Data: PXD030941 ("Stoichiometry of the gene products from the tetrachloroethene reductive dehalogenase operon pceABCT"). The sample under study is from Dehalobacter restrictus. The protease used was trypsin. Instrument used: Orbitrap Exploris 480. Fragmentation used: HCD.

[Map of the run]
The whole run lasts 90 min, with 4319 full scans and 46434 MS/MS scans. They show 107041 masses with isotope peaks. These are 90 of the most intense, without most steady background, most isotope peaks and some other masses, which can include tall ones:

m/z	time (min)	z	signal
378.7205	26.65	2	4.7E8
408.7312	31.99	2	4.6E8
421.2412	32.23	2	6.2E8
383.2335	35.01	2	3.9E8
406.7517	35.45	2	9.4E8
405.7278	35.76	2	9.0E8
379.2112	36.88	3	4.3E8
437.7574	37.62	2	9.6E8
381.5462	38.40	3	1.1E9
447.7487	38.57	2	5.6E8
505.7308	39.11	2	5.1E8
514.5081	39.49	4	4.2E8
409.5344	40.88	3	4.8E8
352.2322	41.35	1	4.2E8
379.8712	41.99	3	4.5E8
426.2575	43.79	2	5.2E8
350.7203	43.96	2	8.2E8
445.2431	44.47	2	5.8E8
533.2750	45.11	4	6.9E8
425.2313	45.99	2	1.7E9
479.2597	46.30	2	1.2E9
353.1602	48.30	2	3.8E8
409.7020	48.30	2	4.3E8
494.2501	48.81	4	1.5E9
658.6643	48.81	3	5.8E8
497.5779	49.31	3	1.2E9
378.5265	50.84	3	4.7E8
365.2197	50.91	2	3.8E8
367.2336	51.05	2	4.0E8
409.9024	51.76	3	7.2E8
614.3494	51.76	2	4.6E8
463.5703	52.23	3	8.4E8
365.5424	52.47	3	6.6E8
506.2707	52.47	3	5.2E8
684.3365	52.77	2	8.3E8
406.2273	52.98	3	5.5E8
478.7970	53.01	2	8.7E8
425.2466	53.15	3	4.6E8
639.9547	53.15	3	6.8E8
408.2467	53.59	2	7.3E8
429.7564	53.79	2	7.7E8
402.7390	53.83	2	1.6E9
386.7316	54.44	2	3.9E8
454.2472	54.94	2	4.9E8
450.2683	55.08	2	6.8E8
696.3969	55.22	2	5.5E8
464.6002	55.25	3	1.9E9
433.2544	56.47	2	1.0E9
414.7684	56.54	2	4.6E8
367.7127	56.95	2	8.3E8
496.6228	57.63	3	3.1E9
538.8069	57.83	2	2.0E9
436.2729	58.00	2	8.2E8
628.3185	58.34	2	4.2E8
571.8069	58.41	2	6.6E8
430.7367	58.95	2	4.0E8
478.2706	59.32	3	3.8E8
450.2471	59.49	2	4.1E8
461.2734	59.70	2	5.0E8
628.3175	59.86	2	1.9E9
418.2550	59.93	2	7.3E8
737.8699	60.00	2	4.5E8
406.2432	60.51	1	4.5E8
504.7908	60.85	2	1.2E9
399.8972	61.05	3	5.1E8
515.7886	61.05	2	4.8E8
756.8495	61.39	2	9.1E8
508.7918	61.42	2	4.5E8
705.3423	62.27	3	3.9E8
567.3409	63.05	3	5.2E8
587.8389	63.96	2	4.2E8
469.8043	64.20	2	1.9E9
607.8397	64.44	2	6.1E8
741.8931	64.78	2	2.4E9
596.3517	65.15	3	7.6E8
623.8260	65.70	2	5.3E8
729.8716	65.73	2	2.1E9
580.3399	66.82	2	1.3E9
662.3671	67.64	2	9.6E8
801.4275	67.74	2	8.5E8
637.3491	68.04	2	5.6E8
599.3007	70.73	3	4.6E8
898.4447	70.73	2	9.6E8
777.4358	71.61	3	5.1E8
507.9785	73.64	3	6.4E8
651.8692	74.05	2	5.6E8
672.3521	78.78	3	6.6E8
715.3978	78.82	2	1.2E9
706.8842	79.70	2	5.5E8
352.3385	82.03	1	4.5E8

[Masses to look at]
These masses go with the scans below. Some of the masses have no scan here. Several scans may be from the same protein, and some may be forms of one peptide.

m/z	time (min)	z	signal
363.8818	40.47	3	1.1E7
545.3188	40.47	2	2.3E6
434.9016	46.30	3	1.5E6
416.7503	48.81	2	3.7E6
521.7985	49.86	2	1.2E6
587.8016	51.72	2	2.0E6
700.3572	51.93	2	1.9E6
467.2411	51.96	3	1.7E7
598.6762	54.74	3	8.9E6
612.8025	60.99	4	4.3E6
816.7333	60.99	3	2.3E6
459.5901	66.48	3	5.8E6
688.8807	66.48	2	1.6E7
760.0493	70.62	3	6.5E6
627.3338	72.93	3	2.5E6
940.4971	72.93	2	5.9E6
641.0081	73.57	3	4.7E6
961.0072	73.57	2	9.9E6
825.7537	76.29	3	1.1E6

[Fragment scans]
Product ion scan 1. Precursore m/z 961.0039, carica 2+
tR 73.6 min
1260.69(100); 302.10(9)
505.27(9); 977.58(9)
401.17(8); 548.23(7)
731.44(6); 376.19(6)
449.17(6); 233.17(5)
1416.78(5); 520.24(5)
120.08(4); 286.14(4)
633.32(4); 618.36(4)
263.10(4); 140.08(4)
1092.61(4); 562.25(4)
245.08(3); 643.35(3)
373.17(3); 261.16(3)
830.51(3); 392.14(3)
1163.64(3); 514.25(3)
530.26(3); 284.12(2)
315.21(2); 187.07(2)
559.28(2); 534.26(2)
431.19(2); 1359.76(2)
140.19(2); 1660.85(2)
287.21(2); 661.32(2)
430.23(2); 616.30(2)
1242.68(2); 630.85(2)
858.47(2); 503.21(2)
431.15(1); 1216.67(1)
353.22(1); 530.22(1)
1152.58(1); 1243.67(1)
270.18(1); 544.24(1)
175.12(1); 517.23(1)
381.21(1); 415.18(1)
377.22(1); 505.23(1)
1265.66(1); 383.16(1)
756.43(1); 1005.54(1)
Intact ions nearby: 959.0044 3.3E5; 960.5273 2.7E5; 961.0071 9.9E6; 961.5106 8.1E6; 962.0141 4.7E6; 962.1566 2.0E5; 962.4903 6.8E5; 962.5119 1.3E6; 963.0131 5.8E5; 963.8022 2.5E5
Matches:
- IFDEGVPADFVLIGATTR, very strong, 99%
Source protein: endopeptidase La (lonC, A0A857DKA6)
Fragment annotation:
  175.12 y1
  377.22 y3
  505.27 y5
  618.36 y6
  731.44 y7
  830.51 y8
  977.58 y9
  1092.61 y10
  1163.64 y11
  1260.69 y12
  630.85 y12(2+)
  1359.76 y13
  1416.78 y14
  1660.85 y16
  261.16 b2
  376.19 b3
  505.23 b4
  562.25 b5
  661.32 b6
  1242.68 y12-H2O
  1243.67 y12-NH3
  544.24 b5-H2O
  233.17 a2
  534.26 a5
  633.32 a6
  187.07 internal EG
  245.08 internal DE
  263.10 internal FD
  284.12 internal PAD
  286.14 internal EGV
  302.10 internal DEG
  392.14 internal FDE
  401.17 internal DEGV
  431.19 internal PADF
  449.17 internal FDEG
  530.26 internal PADFV
  643.35 internal PADFVL
  120.08 imm(F)
Another precursor seems to contribute: LGEGTGAALM[+15.9949]FPMVEAALK (2+), giving y8 858.47, y9 1005.54, y10 1152.58, y11 1265.66

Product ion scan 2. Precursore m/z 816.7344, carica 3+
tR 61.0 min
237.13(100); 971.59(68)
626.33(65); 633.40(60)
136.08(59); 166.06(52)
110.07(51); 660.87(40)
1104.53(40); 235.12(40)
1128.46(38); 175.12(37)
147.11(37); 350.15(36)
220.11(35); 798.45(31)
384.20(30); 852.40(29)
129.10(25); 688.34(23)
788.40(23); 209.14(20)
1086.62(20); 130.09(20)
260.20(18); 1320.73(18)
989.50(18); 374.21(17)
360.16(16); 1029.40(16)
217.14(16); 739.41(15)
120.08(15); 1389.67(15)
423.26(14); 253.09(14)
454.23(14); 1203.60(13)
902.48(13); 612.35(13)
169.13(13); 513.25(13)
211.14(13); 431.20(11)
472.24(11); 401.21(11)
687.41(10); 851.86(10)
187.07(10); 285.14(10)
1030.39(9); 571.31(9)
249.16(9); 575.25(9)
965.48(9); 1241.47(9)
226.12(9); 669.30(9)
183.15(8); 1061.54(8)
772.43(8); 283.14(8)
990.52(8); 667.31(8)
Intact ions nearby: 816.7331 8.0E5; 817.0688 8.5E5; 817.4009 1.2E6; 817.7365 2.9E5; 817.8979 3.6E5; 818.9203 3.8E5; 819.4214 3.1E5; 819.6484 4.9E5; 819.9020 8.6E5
Matches:
- VHFESSYYDPHDPQIPLYIK, very strong, 99%
Source protein: endopeptidase La (lonC, A0A857DKA6)
Fragment annotation:
  147.11 y1
  260.20 y2
  423.26 y3
  633.40 y5
  971.59 y8
  1086.62 y9
  612.35 y10(2+)
  1320.73 y11
  660.87 y11(2+)
  237.13 b2
  384.20 b3
  513.25 b4
  1128.46 b9
  851.86 b14(2+)
  129.10 y1-H2O
  130.09 y1-NH3
  669.30 b6-H2O
  209.14 a2
  183.15 internal IP-CO
  211.14 internal IP
  226.12 internal PQ
  235.12 internal PH
  253.09 internal HD
  285.14 internal HF
  350.15 internal DPH
  374.21 internal PLY
  454.23 internal DPQI
  575.25 internal PHDPQ
  688.34 internal PHDPQI
  110.07 imm(H)
  120.08 imm(F)
  136.08 imm(Y)

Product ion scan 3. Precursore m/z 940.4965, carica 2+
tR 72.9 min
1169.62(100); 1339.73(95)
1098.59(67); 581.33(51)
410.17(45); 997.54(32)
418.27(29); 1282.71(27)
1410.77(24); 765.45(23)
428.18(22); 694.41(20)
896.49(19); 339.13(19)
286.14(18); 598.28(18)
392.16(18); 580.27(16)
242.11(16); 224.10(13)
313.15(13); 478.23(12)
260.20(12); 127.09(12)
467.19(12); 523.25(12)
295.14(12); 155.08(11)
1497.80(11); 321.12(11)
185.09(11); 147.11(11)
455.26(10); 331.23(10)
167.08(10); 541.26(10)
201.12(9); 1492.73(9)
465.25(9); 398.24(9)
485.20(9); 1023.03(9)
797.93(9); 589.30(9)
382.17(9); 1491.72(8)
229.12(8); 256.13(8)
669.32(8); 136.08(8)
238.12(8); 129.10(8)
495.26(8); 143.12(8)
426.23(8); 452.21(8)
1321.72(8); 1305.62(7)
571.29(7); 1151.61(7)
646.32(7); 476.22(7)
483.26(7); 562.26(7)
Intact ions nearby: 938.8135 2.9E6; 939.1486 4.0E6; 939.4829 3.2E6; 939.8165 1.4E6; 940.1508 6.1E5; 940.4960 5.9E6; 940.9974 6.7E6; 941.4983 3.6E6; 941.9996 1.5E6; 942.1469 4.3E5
Matches:
- IDGPSAGLATTMAIYSALK, very strong, 99%
Source protein: endopeptidase La (lonC, A0A857DKA6)
Fragment annotation:
  147.11 y1
  260.20 y2
  331.23 y3
  418.27 y4
  581.33 y5
  694.41 y6
  765.45 y7
  896.49 y8
  997.54 y9
  1098.59 y10
  1169.62 y11
  1282.71 y12
  1339.73 y13
  1410.77 y14
  1497.80 y15
  797.93 y16(2+)
  229.12 b2
  286.14 b3
  541.26 b6
  598.28 b7
  129.10 y1-H2O
  1151.61 y11-H2O
  1321.72 y13-H2O
  452.21 b5-H2O
  523.25 b6-H2O
  580.27 b7-H2O
  201.12 a2
  127.09 internal GP-CO
  155.08 internal GP
  167.08 internal PS-H2O
  185.09 internal PS
  224.10 internal GPS-H2O
  238.12 internal PSA-H2O
  242.11 internal GPS
  256.13 internal PSA
  313.15 internal GPSA
  426.23 internal PSAGL
  136.08 imm(Y)

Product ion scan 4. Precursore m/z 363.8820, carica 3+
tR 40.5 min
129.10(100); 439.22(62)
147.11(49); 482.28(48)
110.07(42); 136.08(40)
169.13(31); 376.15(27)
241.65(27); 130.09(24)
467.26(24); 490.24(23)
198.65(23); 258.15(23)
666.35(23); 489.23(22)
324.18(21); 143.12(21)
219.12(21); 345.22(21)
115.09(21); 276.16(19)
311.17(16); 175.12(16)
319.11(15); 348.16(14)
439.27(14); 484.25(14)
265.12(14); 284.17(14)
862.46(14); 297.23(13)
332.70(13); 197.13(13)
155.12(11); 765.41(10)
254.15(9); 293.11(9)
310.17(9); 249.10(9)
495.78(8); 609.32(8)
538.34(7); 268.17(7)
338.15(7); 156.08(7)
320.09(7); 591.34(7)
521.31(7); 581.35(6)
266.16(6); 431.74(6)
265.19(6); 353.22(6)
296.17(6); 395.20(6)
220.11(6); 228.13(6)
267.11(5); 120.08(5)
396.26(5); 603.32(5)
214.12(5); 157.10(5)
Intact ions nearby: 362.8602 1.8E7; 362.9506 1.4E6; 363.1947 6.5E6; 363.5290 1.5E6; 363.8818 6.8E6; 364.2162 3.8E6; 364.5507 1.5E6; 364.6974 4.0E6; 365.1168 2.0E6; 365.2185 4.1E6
Matches:
- VKPVGGIYEK, very strong, 99%
Source protein: endopeptidase La (lonC, A0A857DKA6)
Fragment annotation:
  147.11 y1
  276.16 y2
  439.22 y3
  220.11 y3(2+)
  609.32 y5
  666.35 y6
  765.41 y7
  862.46 y8
  431.74 y8(2+)
  495.78 y9(2+)
  538.34 b6
  129.10 y1-H2O
  130.09 y1-NH3
  258.15 y2-H2O
  521.31 b6-NH3
  297.23 a3
  214.12 internal VGG
  228.13 internal GGI
  254.15 internal PVG
  311.17 internal PVGG
  136.08 imm(Y)

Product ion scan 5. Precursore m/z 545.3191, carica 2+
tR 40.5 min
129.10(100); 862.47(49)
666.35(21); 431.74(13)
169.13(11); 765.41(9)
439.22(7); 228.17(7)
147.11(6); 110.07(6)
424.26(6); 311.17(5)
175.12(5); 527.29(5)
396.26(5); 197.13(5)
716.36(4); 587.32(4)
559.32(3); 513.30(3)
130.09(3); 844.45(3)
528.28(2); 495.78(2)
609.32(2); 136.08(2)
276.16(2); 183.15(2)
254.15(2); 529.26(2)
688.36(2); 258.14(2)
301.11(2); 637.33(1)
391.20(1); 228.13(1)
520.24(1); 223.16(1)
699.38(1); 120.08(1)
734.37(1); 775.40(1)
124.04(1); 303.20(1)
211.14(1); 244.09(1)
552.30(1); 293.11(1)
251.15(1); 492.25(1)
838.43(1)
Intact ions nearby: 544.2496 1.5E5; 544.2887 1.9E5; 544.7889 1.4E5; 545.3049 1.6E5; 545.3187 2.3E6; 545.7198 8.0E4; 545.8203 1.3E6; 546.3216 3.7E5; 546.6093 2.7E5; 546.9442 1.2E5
Same neutral mass as scan 4, at another charge and at about the same time. Shared peaks include scan 4's y2, y3, y5, y6, y7, y8, y8(2+) and y9(2+).
Matches:
- VKPVGGIYEK, very strong, 99%
Source protein: endopeptidase La (lonC, A0A857DKA6)
Fragment annotation:
  147.11 y1
  276.16 y2
  439.22 y3
  552.30 y4
  609.32 y5
  666.35 y6
  765.41 y7
  862.47 y8
  431.74 y8(2+)
  495.78 y9(2+)
  228.17 b2
  129.10 y1-H2O
  130.09 y1-NH3
  258.14 y2-H2O
  844.45 y8-H2O
  211.14 b2-NH3
  169.13 internal PV-CO
  197.13 internal PV
  228.13 internal GGI
  254.15 internal PVG
  293.11 internal YE
  311.17 internal PVGG
  391.20 internal GGIY
  424.26 internal PVGGI
  587.32 internal PVGGIY
  136.08 imm(Y)

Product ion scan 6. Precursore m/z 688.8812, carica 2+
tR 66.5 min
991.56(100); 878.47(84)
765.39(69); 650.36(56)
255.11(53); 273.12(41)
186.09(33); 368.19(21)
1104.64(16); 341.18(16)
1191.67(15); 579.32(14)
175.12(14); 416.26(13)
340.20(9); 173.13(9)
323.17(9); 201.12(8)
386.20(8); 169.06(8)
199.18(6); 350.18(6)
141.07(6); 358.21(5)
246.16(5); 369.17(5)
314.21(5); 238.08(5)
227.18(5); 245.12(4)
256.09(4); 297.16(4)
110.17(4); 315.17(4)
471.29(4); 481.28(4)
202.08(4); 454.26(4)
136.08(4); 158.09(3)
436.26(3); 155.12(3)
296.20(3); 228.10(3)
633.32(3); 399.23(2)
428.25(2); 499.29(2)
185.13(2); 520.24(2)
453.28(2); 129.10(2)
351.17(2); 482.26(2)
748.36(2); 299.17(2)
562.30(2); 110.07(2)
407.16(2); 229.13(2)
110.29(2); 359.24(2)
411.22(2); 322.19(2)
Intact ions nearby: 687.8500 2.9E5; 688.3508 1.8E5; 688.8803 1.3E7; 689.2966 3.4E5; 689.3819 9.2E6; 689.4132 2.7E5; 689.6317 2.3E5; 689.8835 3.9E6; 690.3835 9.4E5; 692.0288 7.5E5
Matches:
- ANSILLDAYGLAR, very strong, 99%
Source protein: endopeptidase La (lonC, A0A857DKA6)
Fragment annotation:
  175.12 y1
  246.16 y2
  359.24 y3
  416.26 y4
  579.32 y5
  650.36 y6
  765.39 y7
  878.47 y8
  991.56 y9
  1104.64 y10
  1191.67 y11
  186.09 b2
  273.12 b3
  386.20 b4
  499.29 b5
  229.13 y2-NH3
  399.23 y4-NH3
  562.30 y5-NH3
  748.36 y7-NH3
  169.06 b2-NH3
  255.11 b3-H2O
  256.09 b3-NH3
  368.19 b4-H2O
  369.17 b4-NH3
  481.28 b5-H2O
  482.26 b5-NH3
  158.09 a2
  245.12 a3
  358.21 a4
  471.29 a5
  173.13 internal SI-CO
  185.13 internal LA
  199.18 internal IL-CO
  201.12 internal SI
  202.08 internal NS
  227.18 internal IL
  296.20 internal SIL-H2O
  297.16 internal NSI-H2O
  314.21 internal SIL
  315.17 internal NSI
  407.16 internal DAYG
  428.25 internal NSIL
  136.08 imm(Y)

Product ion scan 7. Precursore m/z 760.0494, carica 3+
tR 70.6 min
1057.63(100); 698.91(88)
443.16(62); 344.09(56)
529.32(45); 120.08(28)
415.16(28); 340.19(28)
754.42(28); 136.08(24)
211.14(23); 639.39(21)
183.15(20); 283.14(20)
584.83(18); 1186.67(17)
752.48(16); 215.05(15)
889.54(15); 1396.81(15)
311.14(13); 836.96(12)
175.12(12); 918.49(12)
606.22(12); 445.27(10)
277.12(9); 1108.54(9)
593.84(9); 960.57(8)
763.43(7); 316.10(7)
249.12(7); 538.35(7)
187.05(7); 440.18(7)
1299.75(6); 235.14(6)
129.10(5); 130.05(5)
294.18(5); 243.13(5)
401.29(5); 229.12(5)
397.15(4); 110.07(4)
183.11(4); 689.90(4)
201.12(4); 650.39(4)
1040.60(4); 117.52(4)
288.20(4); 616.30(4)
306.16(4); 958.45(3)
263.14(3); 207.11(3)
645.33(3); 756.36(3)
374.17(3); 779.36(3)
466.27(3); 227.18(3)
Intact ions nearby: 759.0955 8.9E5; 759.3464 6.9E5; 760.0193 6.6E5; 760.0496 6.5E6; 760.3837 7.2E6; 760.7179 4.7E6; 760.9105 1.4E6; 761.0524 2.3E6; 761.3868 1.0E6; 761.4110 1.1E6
Matches:
- C[+39.9949]AEVYFEPLEPAHITHIIR, moderate, 75%
Source protein: endopeptidase La (lonC, A0A857DKA6), if the peptide is right
Fragment annotation:
  175.12 y1
  288.20 y2
  401.29 y3
  538.35 y4
  639.39 y5
  752.48 y6
  889.54 y7
  445.27 y7(2+)
  960.57 y8
  1057.63 y9
  529.32 y9(2+)
  1186.67 y10
  593.84 y10(2+)
  1299.75 y11
  650.39 y11(2+)
  1396.81 y12
  698.91 y12(2+)
  763.43 y13(2+)
  836.96 y14(2+)
  918.49 y15(2+)
  215.05 b2
  344.09 b3
  443.16 b4
  606.22 b5
  1040.60 y9-NH3
  584.83 y10-H2O(2+)
  689.90 y12-H2O(2+)
  754.42 y13-H2O(2+)
  187.05 a2
  316.10 a3
  415.16 a4
  183.15 internal PL-CO
  201.12 internal EV-CO
  211.14 internal PL
  227.18 internal II
  229.12 internal EV
  235.14 internal VY-CO
  243.13 internal LE
  249.12 internal FE-CO
  263.14 internal VY
  277.12 internal FE
  283.14 internal YF-CO
  306.16 internal PAH
  311.14 internal YF
  340.19 internal EPL
  374.17 internal FEP
  440.18 internal YFE
  645.33 internal PLEPAH
  110.07 imm(H)
  120.08 imm(F)
  136.08 imm(Y)

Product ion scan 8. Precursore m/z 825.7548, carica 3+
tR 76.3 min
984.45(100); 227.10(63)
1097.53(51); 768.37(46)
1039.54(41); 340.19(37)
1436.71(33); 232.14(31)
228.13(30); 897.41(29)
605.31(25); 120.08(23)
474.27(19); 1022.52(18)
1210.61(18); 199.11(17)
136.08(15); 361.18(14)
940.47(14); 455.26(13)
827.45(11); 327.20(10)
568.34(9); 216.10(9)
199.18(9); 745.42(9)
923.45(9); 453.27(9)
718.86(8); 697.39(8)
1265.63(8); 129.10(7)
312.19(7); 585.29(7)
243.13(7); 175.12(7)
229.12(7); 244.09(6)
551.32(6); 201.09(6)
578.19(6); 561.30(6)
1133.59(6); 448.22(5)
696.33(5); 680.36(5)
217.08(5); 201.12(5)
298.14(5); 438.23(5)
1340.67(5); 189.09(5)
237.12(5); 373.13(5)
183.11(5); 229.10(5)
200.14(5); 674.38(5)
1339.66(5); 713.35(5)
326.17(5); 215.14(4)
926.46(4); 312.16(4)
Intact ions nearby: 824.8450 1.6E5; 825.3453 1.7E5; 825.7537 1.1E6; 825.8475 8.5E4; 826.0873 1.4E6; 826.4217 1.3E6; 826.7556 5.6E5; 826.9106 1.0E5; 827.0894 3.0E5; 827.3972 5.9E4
Matches:
- LNVQLEENVPEIISEYMIEGR, very strong, 99%
Source protein: endopeptidase La (lonC, A0A857DKA6)
Fragment annotation:
  175.12 y1
  232.14 y2
  361.18 y3
  474.27 y4
  605.31 y5
  768.37 y6
  897.41 y7
  984.45 y8
  1097.53 y9
  1210.61 y10
  1339.66 y11
  1436.71 y12
  718.86 y12(2+)
  228.13 b2
  327.20 b3
  455.26 b4
  568.34 b5
  697.39 b6
  940.47 b8
  1039.54 b9
  1265.63 b11
  438.23 b4-NH3
  551.32 b5-NH3
  680.36 b6-NH3
  923.45 b8-NH3
  1022.52 b9-NH3
  200.14 a2
  183.11 internal IS-H2O
  189.09 internal SE-CO
  199.11 internal PE-CO
  201.12 internal IS
  215.14 internal LE-CO
  216.10 internal EN-CO
  217.08 internal SE
  227.10 internal PE
  243.13 internal LE
  244.09 internal EN
  326.17 internal VPE
  340.19 internal PEI
  373.13 internal EEN
  453.27 internal PEII
  136.08 imm(Y)
  1340.67 y11+i
Another precursor seems to contribute: EMLGPTATLAGMGLDSSVALLTDGR (3+), giving y4 448.22, y5 561.30, y6 674.38, y7 745.42, y11 1133.59

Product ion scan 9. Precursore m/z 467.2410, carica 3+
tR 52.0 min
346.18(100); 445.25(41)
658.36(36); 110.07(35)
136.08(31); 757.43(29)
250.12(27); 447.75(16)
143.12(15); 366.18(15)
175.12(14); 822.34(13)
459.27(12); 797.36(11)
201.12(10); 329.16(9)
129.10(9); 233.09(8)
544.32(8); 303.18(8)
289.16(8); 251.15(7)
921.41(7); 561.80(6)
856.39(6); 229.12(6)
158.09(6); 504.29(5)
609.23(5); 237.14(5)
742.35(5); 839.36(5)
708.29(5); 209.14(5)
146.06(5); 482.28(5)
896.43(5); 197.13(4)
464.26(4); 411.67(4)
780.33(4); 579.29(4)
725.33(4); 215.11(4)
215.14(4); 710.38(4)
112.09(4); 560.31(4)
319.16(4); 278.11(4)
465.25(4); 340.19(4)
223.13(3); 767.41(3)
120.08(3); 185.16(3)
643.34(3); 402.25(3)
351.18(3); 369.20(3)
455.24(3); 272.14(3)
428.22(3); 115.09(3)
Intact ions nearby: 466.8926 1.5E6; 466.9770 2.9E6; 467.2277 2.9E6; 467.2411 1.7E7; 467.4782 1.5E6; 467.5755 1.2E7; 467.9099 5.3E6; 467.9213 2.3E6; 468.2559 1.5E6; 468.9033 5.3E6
Matches:
- NYDLHVNVVGGGR, very strong, 99%
Source protein: endopeptidase La (lonC, A0A857DKA6)
Fragment annotation:
  175.12 y1
  289.16 y3
  346.18 y4
  445.25 y5
  223.13 y5(2+)
  544.32 y6
  658.36 y7
  757.43 y8
  447.75 y9(2+)
  504.29 y10(2+)
  561.80 y11(2+)
  643.34 y12(2+)
  278.11 b2
  742.35 b6
  856.39 b7
  158.09 y1-NH3
  215.11 y2-NH3
  272.14 y3-NH3
  329.16 y4-NH3
  428.22 y5-NH3
  725.33 b6-NH3
  839.36 b7-NH3
  250.12 a2
  201.12 internal DL-CO
  209.14 internal HV-CO
  229.12 internal DL
  237.14 internal HV
  251.15 internal LH
  351.18 internal HVN
  366.18 internal DLH
  464.26 internal LHVN
  465.25 internal DLHV
  110.07 imm(H)
  112.09 imm(R-NH3)
  136.08 imm(Y)

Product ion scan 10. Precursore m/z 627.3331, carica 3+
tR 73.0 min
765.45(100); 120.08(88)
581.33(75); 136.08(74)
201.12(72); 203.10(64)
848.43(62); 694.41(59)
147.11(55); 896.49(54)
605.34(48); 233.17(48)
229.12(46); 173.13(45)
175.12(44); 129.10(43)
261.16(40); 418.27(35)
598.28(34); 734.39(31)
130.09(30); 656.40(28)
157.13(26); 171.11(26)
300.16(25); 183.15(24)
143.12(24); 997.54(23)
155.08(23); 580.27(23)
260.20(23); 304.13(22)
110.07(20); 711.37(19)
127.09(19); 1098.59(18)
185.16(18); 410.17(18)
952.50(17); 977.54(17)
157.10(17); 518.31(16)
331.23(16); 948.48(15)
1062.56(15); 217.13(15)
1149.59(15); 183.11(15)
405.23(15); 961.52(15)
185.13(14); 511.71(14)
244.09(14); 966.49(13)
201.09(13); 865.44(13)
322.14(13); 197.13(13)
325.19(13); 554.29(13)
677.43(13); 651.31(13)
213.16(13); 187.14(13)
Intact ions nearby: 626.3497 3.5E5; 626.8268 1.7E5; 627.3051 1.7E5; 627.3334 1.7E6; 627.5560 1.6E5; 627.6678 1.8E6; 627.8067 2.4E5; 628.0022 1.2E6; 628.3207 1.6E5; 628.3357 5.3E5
Same neutral mass as scan 3, in a different charge state and at about the same time. Recurring here: scan 3's y3, y4, y5, y6, y7, y8, y9 and y10.
Matches:
- IDGPSAGLATTMAIYSALK, very strong, 99%
Source protein: endopeptidase La (lonC, A0A857DKA6)
Fragment annotation:
  147.11 y1
  260.20 y2
  331.23 y3
  418.27 y4
  581.33 y5
  694.41 y6
  765.45 y7
  896.49 y8
  997.54 y9
  1098.59 y10
  229.12 b2
  598.28 b7
  711.37 b8
  129.10 y1-H2O
  130.09 y1-NH3
  580.27 b7-H2O
  865.44 b10-H2O
  966.49 b11-H2O
  201.12 a2
  127.09 internal GP-CO
  143.12 internal GL-CO
  155.08 internal GP
  157.13 internal LA-CO
  171.11 internal GL
  185.13 internal LA
  203.10 internal TT
  304.13 internal TMA
  322.14 internal YSA
  136.08 imm(Y)
Another precursor seems to contribute: IFVAEVASTLNESLVMR (3+), giving y1 175.12, b2 261.16, y3 405.23, y4 518.31, y5 605.34, y6 734.39, y7 848.43, y8 961.52, y9 1062.56

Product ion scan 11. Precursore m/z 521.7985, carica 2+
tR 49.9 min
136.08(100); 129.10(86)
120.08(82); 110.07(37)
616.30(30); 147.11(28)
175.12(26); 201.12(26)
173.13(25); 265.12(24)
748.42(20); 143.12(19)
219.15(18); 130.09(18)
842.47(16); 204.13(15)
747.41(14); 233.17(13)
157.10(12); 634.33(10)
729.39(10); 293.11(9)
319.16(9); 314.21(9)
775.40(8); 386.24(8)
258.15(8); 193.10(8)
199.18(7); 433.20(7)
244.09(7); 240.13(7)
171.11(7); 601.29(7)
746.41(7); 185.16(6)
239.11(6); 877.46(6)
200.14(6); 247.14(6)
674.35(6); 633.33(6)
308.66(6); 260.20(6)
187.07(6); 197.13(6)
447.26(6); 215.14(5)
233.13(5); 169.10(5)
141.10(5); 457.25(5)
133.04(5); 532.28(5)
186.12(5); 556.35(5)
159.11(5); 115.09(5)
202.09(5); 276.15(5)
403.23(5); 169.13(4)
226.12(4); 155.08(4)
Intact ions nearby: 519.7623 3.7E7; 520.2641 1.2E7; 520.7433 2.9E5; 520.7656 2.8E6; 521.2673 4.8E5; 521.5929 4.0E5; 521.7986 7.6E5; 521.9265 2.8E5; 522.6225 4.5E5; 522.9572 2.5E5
Matches:
- TVIIPTENR, weak, 60%
Source protein: endopeptidase La (lonC, A0A857DKA6), if the peptide is right
Fragment annotation:
  175.12 y1
  616.30 y5
  308.66 y5(2+)
  729.39 y6
  842.47 y7
  201.12 b2
  314.21 b3
  173.13 a2

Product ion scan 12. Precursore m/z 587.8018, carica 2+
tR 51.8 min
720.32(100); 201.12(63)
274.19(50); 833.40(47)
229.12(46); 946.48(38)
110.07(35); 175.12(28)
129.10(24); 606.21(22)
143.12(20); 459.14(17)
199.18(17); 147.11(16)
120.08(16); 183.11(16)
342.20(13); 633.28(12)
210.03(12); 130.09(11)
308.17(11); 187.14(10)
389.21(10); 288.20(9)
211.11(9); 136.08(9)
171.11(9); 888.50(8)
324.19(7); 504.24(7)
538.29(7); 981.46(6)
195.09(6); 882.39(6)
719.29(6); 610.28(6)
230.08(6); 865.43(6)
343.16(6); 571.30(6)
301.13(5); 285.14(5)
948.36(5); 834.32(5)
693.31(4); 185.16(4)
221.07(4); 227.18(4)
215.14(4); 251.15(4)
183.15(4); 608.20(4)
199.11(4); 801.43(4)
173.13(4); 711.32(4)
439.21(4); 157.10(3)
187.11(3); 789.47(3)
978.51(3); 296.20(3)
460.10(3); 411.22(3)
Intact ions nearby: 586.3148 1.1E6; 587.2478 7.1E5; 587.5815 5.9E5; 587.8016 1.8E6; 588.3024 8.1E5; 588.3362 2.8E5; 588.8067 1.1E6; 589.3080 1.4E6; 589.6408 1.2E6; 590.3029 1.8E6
Matches:
- EVLISEDDVR, very strong, 99%
Source protein: endopeptidase La (lonC, A0A857DKA6)
Fragment annotation:
  175.12 y1
  274.19 y2
  389.21 y3
  504.24 y4
  633.28 y5
  720.32 y6
  833.40 y7
  946.48 y8
  229.12 b2
  342.20 b3
  211.11 b2-H2O
  324.19 b3-H2O
  201.12 a2
  199.18 internal LI-CO
  227.18 internal LI

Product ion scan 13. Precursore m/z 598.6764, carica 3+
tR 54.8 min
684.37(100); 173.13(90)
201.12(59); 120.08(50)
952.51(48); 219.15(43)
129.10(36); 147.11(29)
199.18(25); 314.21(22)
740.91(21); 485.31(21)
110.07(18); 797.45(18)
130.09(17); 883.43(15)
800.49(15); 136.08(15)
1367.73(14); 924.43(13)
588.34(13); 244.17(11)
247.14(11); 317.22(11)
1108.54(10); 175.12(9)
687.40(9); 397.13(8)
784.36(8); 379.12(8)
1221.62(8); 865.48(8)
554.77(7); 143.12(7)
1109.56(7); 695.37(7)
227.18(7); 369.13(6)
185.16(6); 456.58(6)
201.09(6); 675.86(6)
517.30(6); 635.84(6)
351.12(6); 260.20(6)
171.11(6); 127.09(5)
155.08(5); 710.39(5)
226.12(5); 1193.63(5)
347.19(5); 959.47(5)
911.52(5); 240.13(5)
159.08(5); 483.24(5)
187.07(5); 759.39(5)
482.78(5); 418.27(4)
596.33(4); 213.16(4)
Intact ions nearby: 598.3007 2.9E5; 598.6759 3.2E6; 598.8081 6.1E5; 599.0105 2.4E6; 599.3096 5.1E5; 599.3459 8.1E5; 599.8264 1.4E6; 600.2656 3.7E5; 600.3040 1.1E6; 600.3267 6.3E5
Matches:
- TVIIPTENRGEVPAGLK, very strong, 99%
Source protein: endopeptidase La (lonC, A0A857DKA6)
Fragment annotation:
  147.11 y1
  260.20 y2
  317.22 y3
  485.31 y5
  635.84 y12(2+)
  1367.73 y13
  684.37 y13(2+)
  740.91 y14(2+)
  797.45 y15(2+)
  201.12 b2
  314.21 b3
  129.10 y1-H2O
  130.09 y1-NH3
  675.86 y13-NH3(2+)
  695.37 b13-NH3(2+)
  173.13 a2
  143.12 internal GL-CO
  159.08 internal GE-CO
  171.11 internal GL
  185.16 internal VI-CO
  187.07 internal GE
  199.18 internal II-CO
  213.16 internal VI
  226.12 internal PAG
  227.18 internal II

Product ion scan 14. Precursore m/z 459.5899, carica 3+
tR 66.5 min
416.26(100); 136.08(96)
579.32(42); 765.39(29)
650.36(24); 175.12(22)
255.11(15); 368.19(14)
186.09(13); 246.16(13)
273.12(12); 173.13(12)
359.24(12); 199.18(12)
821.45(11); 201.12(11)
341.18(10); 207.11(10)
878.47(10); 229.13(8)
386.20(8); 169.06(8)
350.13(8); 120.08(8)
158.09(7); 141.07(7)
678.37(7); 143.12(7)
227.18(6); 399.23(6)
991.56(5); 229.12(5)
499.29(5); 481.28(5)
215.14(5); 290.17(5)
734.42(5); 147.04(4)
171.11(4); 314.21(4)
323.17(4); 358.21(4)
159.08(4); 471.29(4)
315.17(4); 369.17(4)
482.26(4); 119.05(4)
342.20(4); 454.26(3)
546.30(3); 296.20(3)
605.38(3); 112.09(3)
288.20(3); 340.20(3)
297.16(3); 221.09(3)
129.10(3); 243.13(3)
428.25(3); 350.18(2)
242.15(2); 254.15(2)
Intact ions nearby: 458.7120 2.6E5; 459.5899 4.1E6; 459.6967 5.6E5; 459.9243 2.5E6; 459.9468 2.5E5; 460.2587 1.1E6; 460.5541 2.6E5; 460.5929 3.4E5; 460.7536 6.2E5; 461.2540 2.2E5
Same neutral mass as scan 6, at another charge and at about the same time. Recurring here: scan 6's y2, y3, y4, y5, y6, y7, y8 and y9.
Matches:
- ANSILLDAYGLAR, very strong, 99%
Source protein: endopeptidase La (lonC, A0A857DKA6)
Fragment annotation:
  175.12 y1
  246.16 y2
  359.24 y3
  416.26 y4
  579.32 y5
  290.17 y5(2+)
  650.36 y6
  765.39 y7
  878.47 y8
  991.56 y9
  186.09 b2
  273.12 b3
  386.20 b4
  499.29 b5
  229.13 y2-NH3
  399.23 y4-NH3
  169.06 b2-NH3
  255.11 b3-H2O
  368.19 b4-H2O
  369.17 b4-NH3
  481.28 b5-H2O
  482.26 b5-NH3
  158.09 a2
  358.21 a4
  471.29 a5
  143.12 internal GL-CO
  171.11 internal GL
  173.13 internal SI-CO
  199.18 internal IL-CO
  201.12 internal SI
  221.09 internal YG
  227.18 internal IL
  229.12 internal LD
  242.15 internal GLA
  296.20 internal SIL-H2O
  297.16 internal NSI-H2O
  314.21 internal SIL
  315.17 internal NSI
  342.20 internal LLD
  350.13 internal DAY
  428.25 internal NSIL
  112.09 imm(R-NH3)
  136.08 imm(Y)

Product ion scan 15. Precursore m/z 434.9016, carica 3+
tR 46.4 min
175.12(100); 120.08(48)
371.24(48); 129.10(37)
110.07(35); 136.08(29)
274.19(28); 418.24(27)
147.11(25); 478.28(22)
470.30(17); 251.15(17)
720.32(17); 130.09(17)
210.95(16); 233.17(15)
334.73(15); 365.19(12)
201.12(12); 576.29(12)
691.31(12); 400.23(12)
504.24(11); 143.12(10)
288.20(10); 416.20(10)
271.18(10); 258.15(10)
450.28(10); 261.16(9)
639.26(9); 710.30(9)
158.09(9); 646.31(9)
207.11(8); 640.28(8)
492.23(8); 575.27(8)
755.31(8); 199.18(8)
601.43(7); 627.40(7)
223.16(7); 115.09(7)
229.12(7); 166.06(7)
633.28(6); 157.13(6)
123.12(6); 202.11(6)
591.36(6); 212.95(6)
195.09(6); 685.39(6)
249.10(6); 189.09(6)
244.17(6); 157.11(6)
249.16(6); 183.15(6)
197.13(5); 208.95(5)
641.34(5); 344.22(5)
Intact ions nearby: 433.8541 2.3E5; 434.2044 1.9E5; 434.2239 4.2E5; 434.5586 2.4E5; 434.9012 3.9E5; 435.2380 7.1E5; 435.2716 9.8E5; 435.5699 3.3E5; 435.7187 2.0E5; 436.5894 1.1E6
Compared with scan 12, the neutral mass is about 128.09 Da heavier. Recurring here: that scan's y1, y2, y4, y5 and y6. Moved by the same mass: scan 12's b3 to 470.30 (b4 here).
Matches:
- KEVLISEDDVR, very strong, 99%
Source protein: endopeptidase La (lonC, A0A857DKA6)
Fragment annotation:
  175.12 y1
  274.19 y2
  504.24 y4
  633.28 y5
  720.32 y6
  258.15 b2
  470.30 b4
  400.23 b7(2+)
  157.11 y1-H2O
  158.09 y1-NH3

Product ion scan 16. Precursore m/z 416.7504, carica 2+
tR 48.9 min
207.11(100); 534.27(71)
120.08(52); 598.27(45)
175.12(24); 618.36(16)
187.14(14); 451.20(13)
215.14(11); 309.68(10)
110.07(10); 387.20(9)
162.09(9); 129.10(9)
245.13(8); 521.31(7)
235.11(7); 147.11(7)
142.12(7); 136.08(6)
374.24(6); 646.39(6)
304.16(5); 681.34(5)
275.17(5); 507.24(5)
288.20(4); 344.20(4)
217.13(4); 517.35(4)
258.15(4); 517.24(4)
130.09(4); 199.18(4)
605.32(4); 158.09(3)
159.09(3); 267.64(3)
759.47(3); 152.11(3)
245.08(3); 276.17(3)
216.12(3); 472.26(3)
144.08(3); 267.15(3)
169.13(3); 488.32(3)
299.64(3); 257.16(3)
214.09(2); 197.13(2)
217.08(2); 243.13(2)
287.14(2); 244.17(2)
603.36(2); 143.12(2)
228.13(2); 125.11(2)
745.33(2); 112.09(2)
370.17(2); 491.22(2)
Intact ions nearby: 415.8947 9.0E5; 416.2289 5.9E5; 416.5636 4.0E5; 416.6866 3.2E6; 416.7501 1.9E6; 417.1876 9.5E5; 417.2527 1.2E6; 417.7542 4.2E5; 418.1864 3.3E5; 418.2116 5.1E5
Matches:
- LTPFVQK, very strong, 99%
Source protein: endopeptidase La (lonC, A0A857DKA6)
Fragment annotation:
  147.11 y1
  275.17 y2
  374.24 y3
  521.31 y4
  618.36 y5
  309.68 y5(2+)
  215.14 b2
  129.10 y1-H2O
  130.09 y1-NH3
  257.16 y2-H2O
  258.15 y2-NH3
  197.13 b2-H2O
  187.14 a2
  344.20 internal PFV
  472.26 internal PFVQ
  120.08 imm(F)

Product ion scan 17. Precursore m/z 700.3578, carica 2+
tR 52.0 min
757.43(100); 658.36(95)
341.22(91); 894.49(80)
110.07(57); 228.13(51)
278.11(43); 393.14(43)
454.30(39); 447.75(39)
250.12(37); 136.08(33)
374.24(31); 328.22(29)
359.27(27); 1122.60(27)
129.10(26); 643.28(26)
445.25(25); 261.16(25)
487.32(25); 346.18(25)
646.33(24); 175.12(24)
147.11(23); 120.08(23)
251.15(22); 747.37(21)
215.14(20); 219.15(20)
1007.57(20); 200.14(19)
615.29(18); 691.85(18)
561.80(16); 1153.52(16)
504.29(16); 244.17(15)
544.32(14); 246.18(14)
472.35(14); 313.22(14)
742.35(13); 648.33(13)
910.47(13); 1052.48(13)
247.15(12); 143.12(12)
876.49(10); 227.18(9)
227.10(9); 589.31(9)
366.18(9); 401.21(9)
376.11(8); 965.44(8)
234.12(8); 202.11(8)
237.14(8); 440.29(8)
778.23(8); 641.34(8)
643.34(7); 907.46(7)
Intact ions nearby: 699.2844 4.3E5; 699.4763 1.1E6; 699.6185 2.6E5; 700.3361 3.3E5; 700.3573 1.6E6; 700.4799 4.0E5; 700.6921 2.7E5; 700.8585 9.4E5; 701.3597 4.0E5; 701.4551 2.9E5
Same neutral mass as scan 9, in a different charge state and at about the same time. Recurring here: that scan's y5, y6, y7, y8, y9(2+), y10(2+), y11(2+) and y12(2+).
Matches:
- NYDLHVNVVGGGR, very strong, 99%
Source protein: endopeptidase La (lonC, A0A857DKA6)
Fragment annotation:
  175.12 y1
  346.18 y4
  445.25 y5
  544.32 y6
  658.36 y7
  757.43 y8
  894.49 y9
  447.75 y9(2+)
  1007.57 y10
  504.29 y10(2+)
  1122.60 y11
  561.80 y11(2+)
  643.34 y12(2+)
  278.11 b2
  393.14 b3
  643.28 b5
  742.35 b6
  641.34 y7-NH3
  376.11 b3-NH3
  250.12 a2
  615.29 a5
  691.85 precursor-NH3(2+)
  237.14 internal HV
  251.15 internal LH
  366.18 internal DLH
  110.07 imm(H)
  136.08 imm(Y)

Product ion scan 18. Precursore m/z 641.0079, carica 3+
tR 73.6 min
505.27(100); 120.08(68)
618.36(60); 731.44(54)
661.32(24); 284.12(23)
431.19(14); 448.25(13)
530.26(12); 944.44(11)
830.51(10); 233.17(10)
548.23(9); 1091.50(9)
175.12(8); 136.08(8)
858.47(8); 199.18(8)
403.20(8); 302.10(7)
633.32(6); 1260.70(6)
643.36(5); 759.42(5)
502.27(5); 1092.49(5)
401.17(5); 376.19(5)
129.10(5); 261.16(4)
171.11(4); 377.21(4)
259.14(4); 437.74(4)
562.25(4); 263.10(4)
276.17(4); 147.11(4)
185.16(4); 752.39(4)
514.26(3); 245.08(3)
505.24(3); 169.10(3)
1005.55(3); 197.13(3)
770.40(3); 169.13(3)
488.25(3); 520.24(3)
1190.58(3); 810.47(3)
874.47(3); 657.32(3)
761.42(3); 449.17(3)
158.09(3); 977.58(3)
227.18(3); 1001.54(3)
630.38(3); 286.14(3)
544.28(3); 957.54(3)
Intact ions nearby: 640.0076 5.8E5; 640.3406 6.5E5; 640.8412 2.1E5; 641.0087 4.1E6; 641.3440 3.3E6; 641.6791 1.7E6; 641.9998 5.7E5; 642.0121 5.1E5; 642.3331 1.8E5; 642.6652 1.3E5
The same neutral mass as scan 1, in a different charge state and at about the same time. Recurring here: that scan's y1, y3, y5, y6, y7, y8, y9 and y12.
Matches:
- IFDEGVPADFVLIGATTR, very strong, 99%
Source protein: endopeptidase La (lonC, A0A857DKA6)
Fragment annotation:
  175.12 y1
  276.17 y2
  377.21 y3
  448.25 y4
  505.27 y5
  618.36 y6
  731.44 y7
  830.51 y8
  977.58 y9
  1260.70 y12
  261.16 b2
  376.19 b3
  562.25 b5
  661.32 b6
  944.44 b9
  1091.50 b10
  1190.58 b11
  158.09 y1-NH3
  259.14 y2-NH3
  488.25 y5-NH3
  233.17 a2
  633.32 a6
  169.10 internal PA
  169.13 internal VP-CO
  197.13 internal VP
  199.18 internal LI-CO
  227.18 internal LI
  245.08 internal DE
  263.10 internal FD
  284.12 internal PAD
  286.14 internal EGV
  302.10 internal DEG
  401.17 internal DEGV
  431.19 internal PADF
  449.17 internal FDEG
  530.26 internal PADFV
  120.08 imm(F)
Another precursor seems to contribute: LGEGTGAALM[+15.9949]FPMVEAALK (3+), giving y1 147.11, b2 171.11, y6 630.38, b8 657.32, y7 761.42, b9 770.40, y8 858.47, y9 1005.55

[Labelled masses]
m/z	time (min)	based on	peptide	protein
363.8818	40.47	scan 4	VKPVGGIYEK	lonC
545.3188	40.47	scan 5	VKPVGGIYEK	lonC
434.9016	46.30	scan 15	KEVLISEDDVR	lonC
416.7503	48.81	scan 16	LTPFVQK	lonC
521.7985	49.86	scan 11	TVIIPTENR (uncertain)	lonC, if the peptide is right
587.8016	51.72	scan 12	EVLISEDDVR	lonC
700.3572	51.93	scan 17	NYDLHVNVVGGGR	lonC
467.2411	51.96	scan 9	NYDLHVNVVGGGR	lonC
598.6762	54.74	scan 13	TVIIPTENRGEVPAGLK	lonC
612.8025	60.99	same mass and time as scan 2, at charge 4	VHFESSYYDPHDPQIPLYIK	lonC
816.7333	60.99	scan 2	VHFESSYYDPHDPQIPLYIK	lonC
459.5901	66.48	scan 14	ANSILLDAYGLAR	lonC
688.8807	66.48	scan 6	ANSILLDAYGLAR	lonC
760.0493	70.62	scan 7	C[+39.9949]AEVYFEPLEPAHITHIIR (uncertain)	lonC, if the peptide is right
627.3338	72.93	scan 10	IDGPSAGLATTMAIYSALK	lonC
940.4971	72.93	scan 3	IDGPSAGLATTMAIYSALK	lonC
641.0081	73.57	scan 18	IFDEGVPADFVLIGATTR	lonC
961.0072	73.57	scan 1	IFDEGVPADFVLIGATTR	lonC
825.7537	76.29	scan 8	LNVQLEENVPEIISEYMIEGR	lonC

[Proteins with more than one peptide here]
- Scans 1, 2, 3, 4, 5, 6, 8, 9, 10, 12, 13, 14, 15, 16, 17 and 18: 11 peptides of endopeptidase La (lonC, A0A857DKA6). These scans cover residues 321-340, 342-359, 396-416, 418-430, 437-447, 455-461, 532-563, 583-592 and 603-619 of its 638 residues. Scans 7 and 11 may belong here too.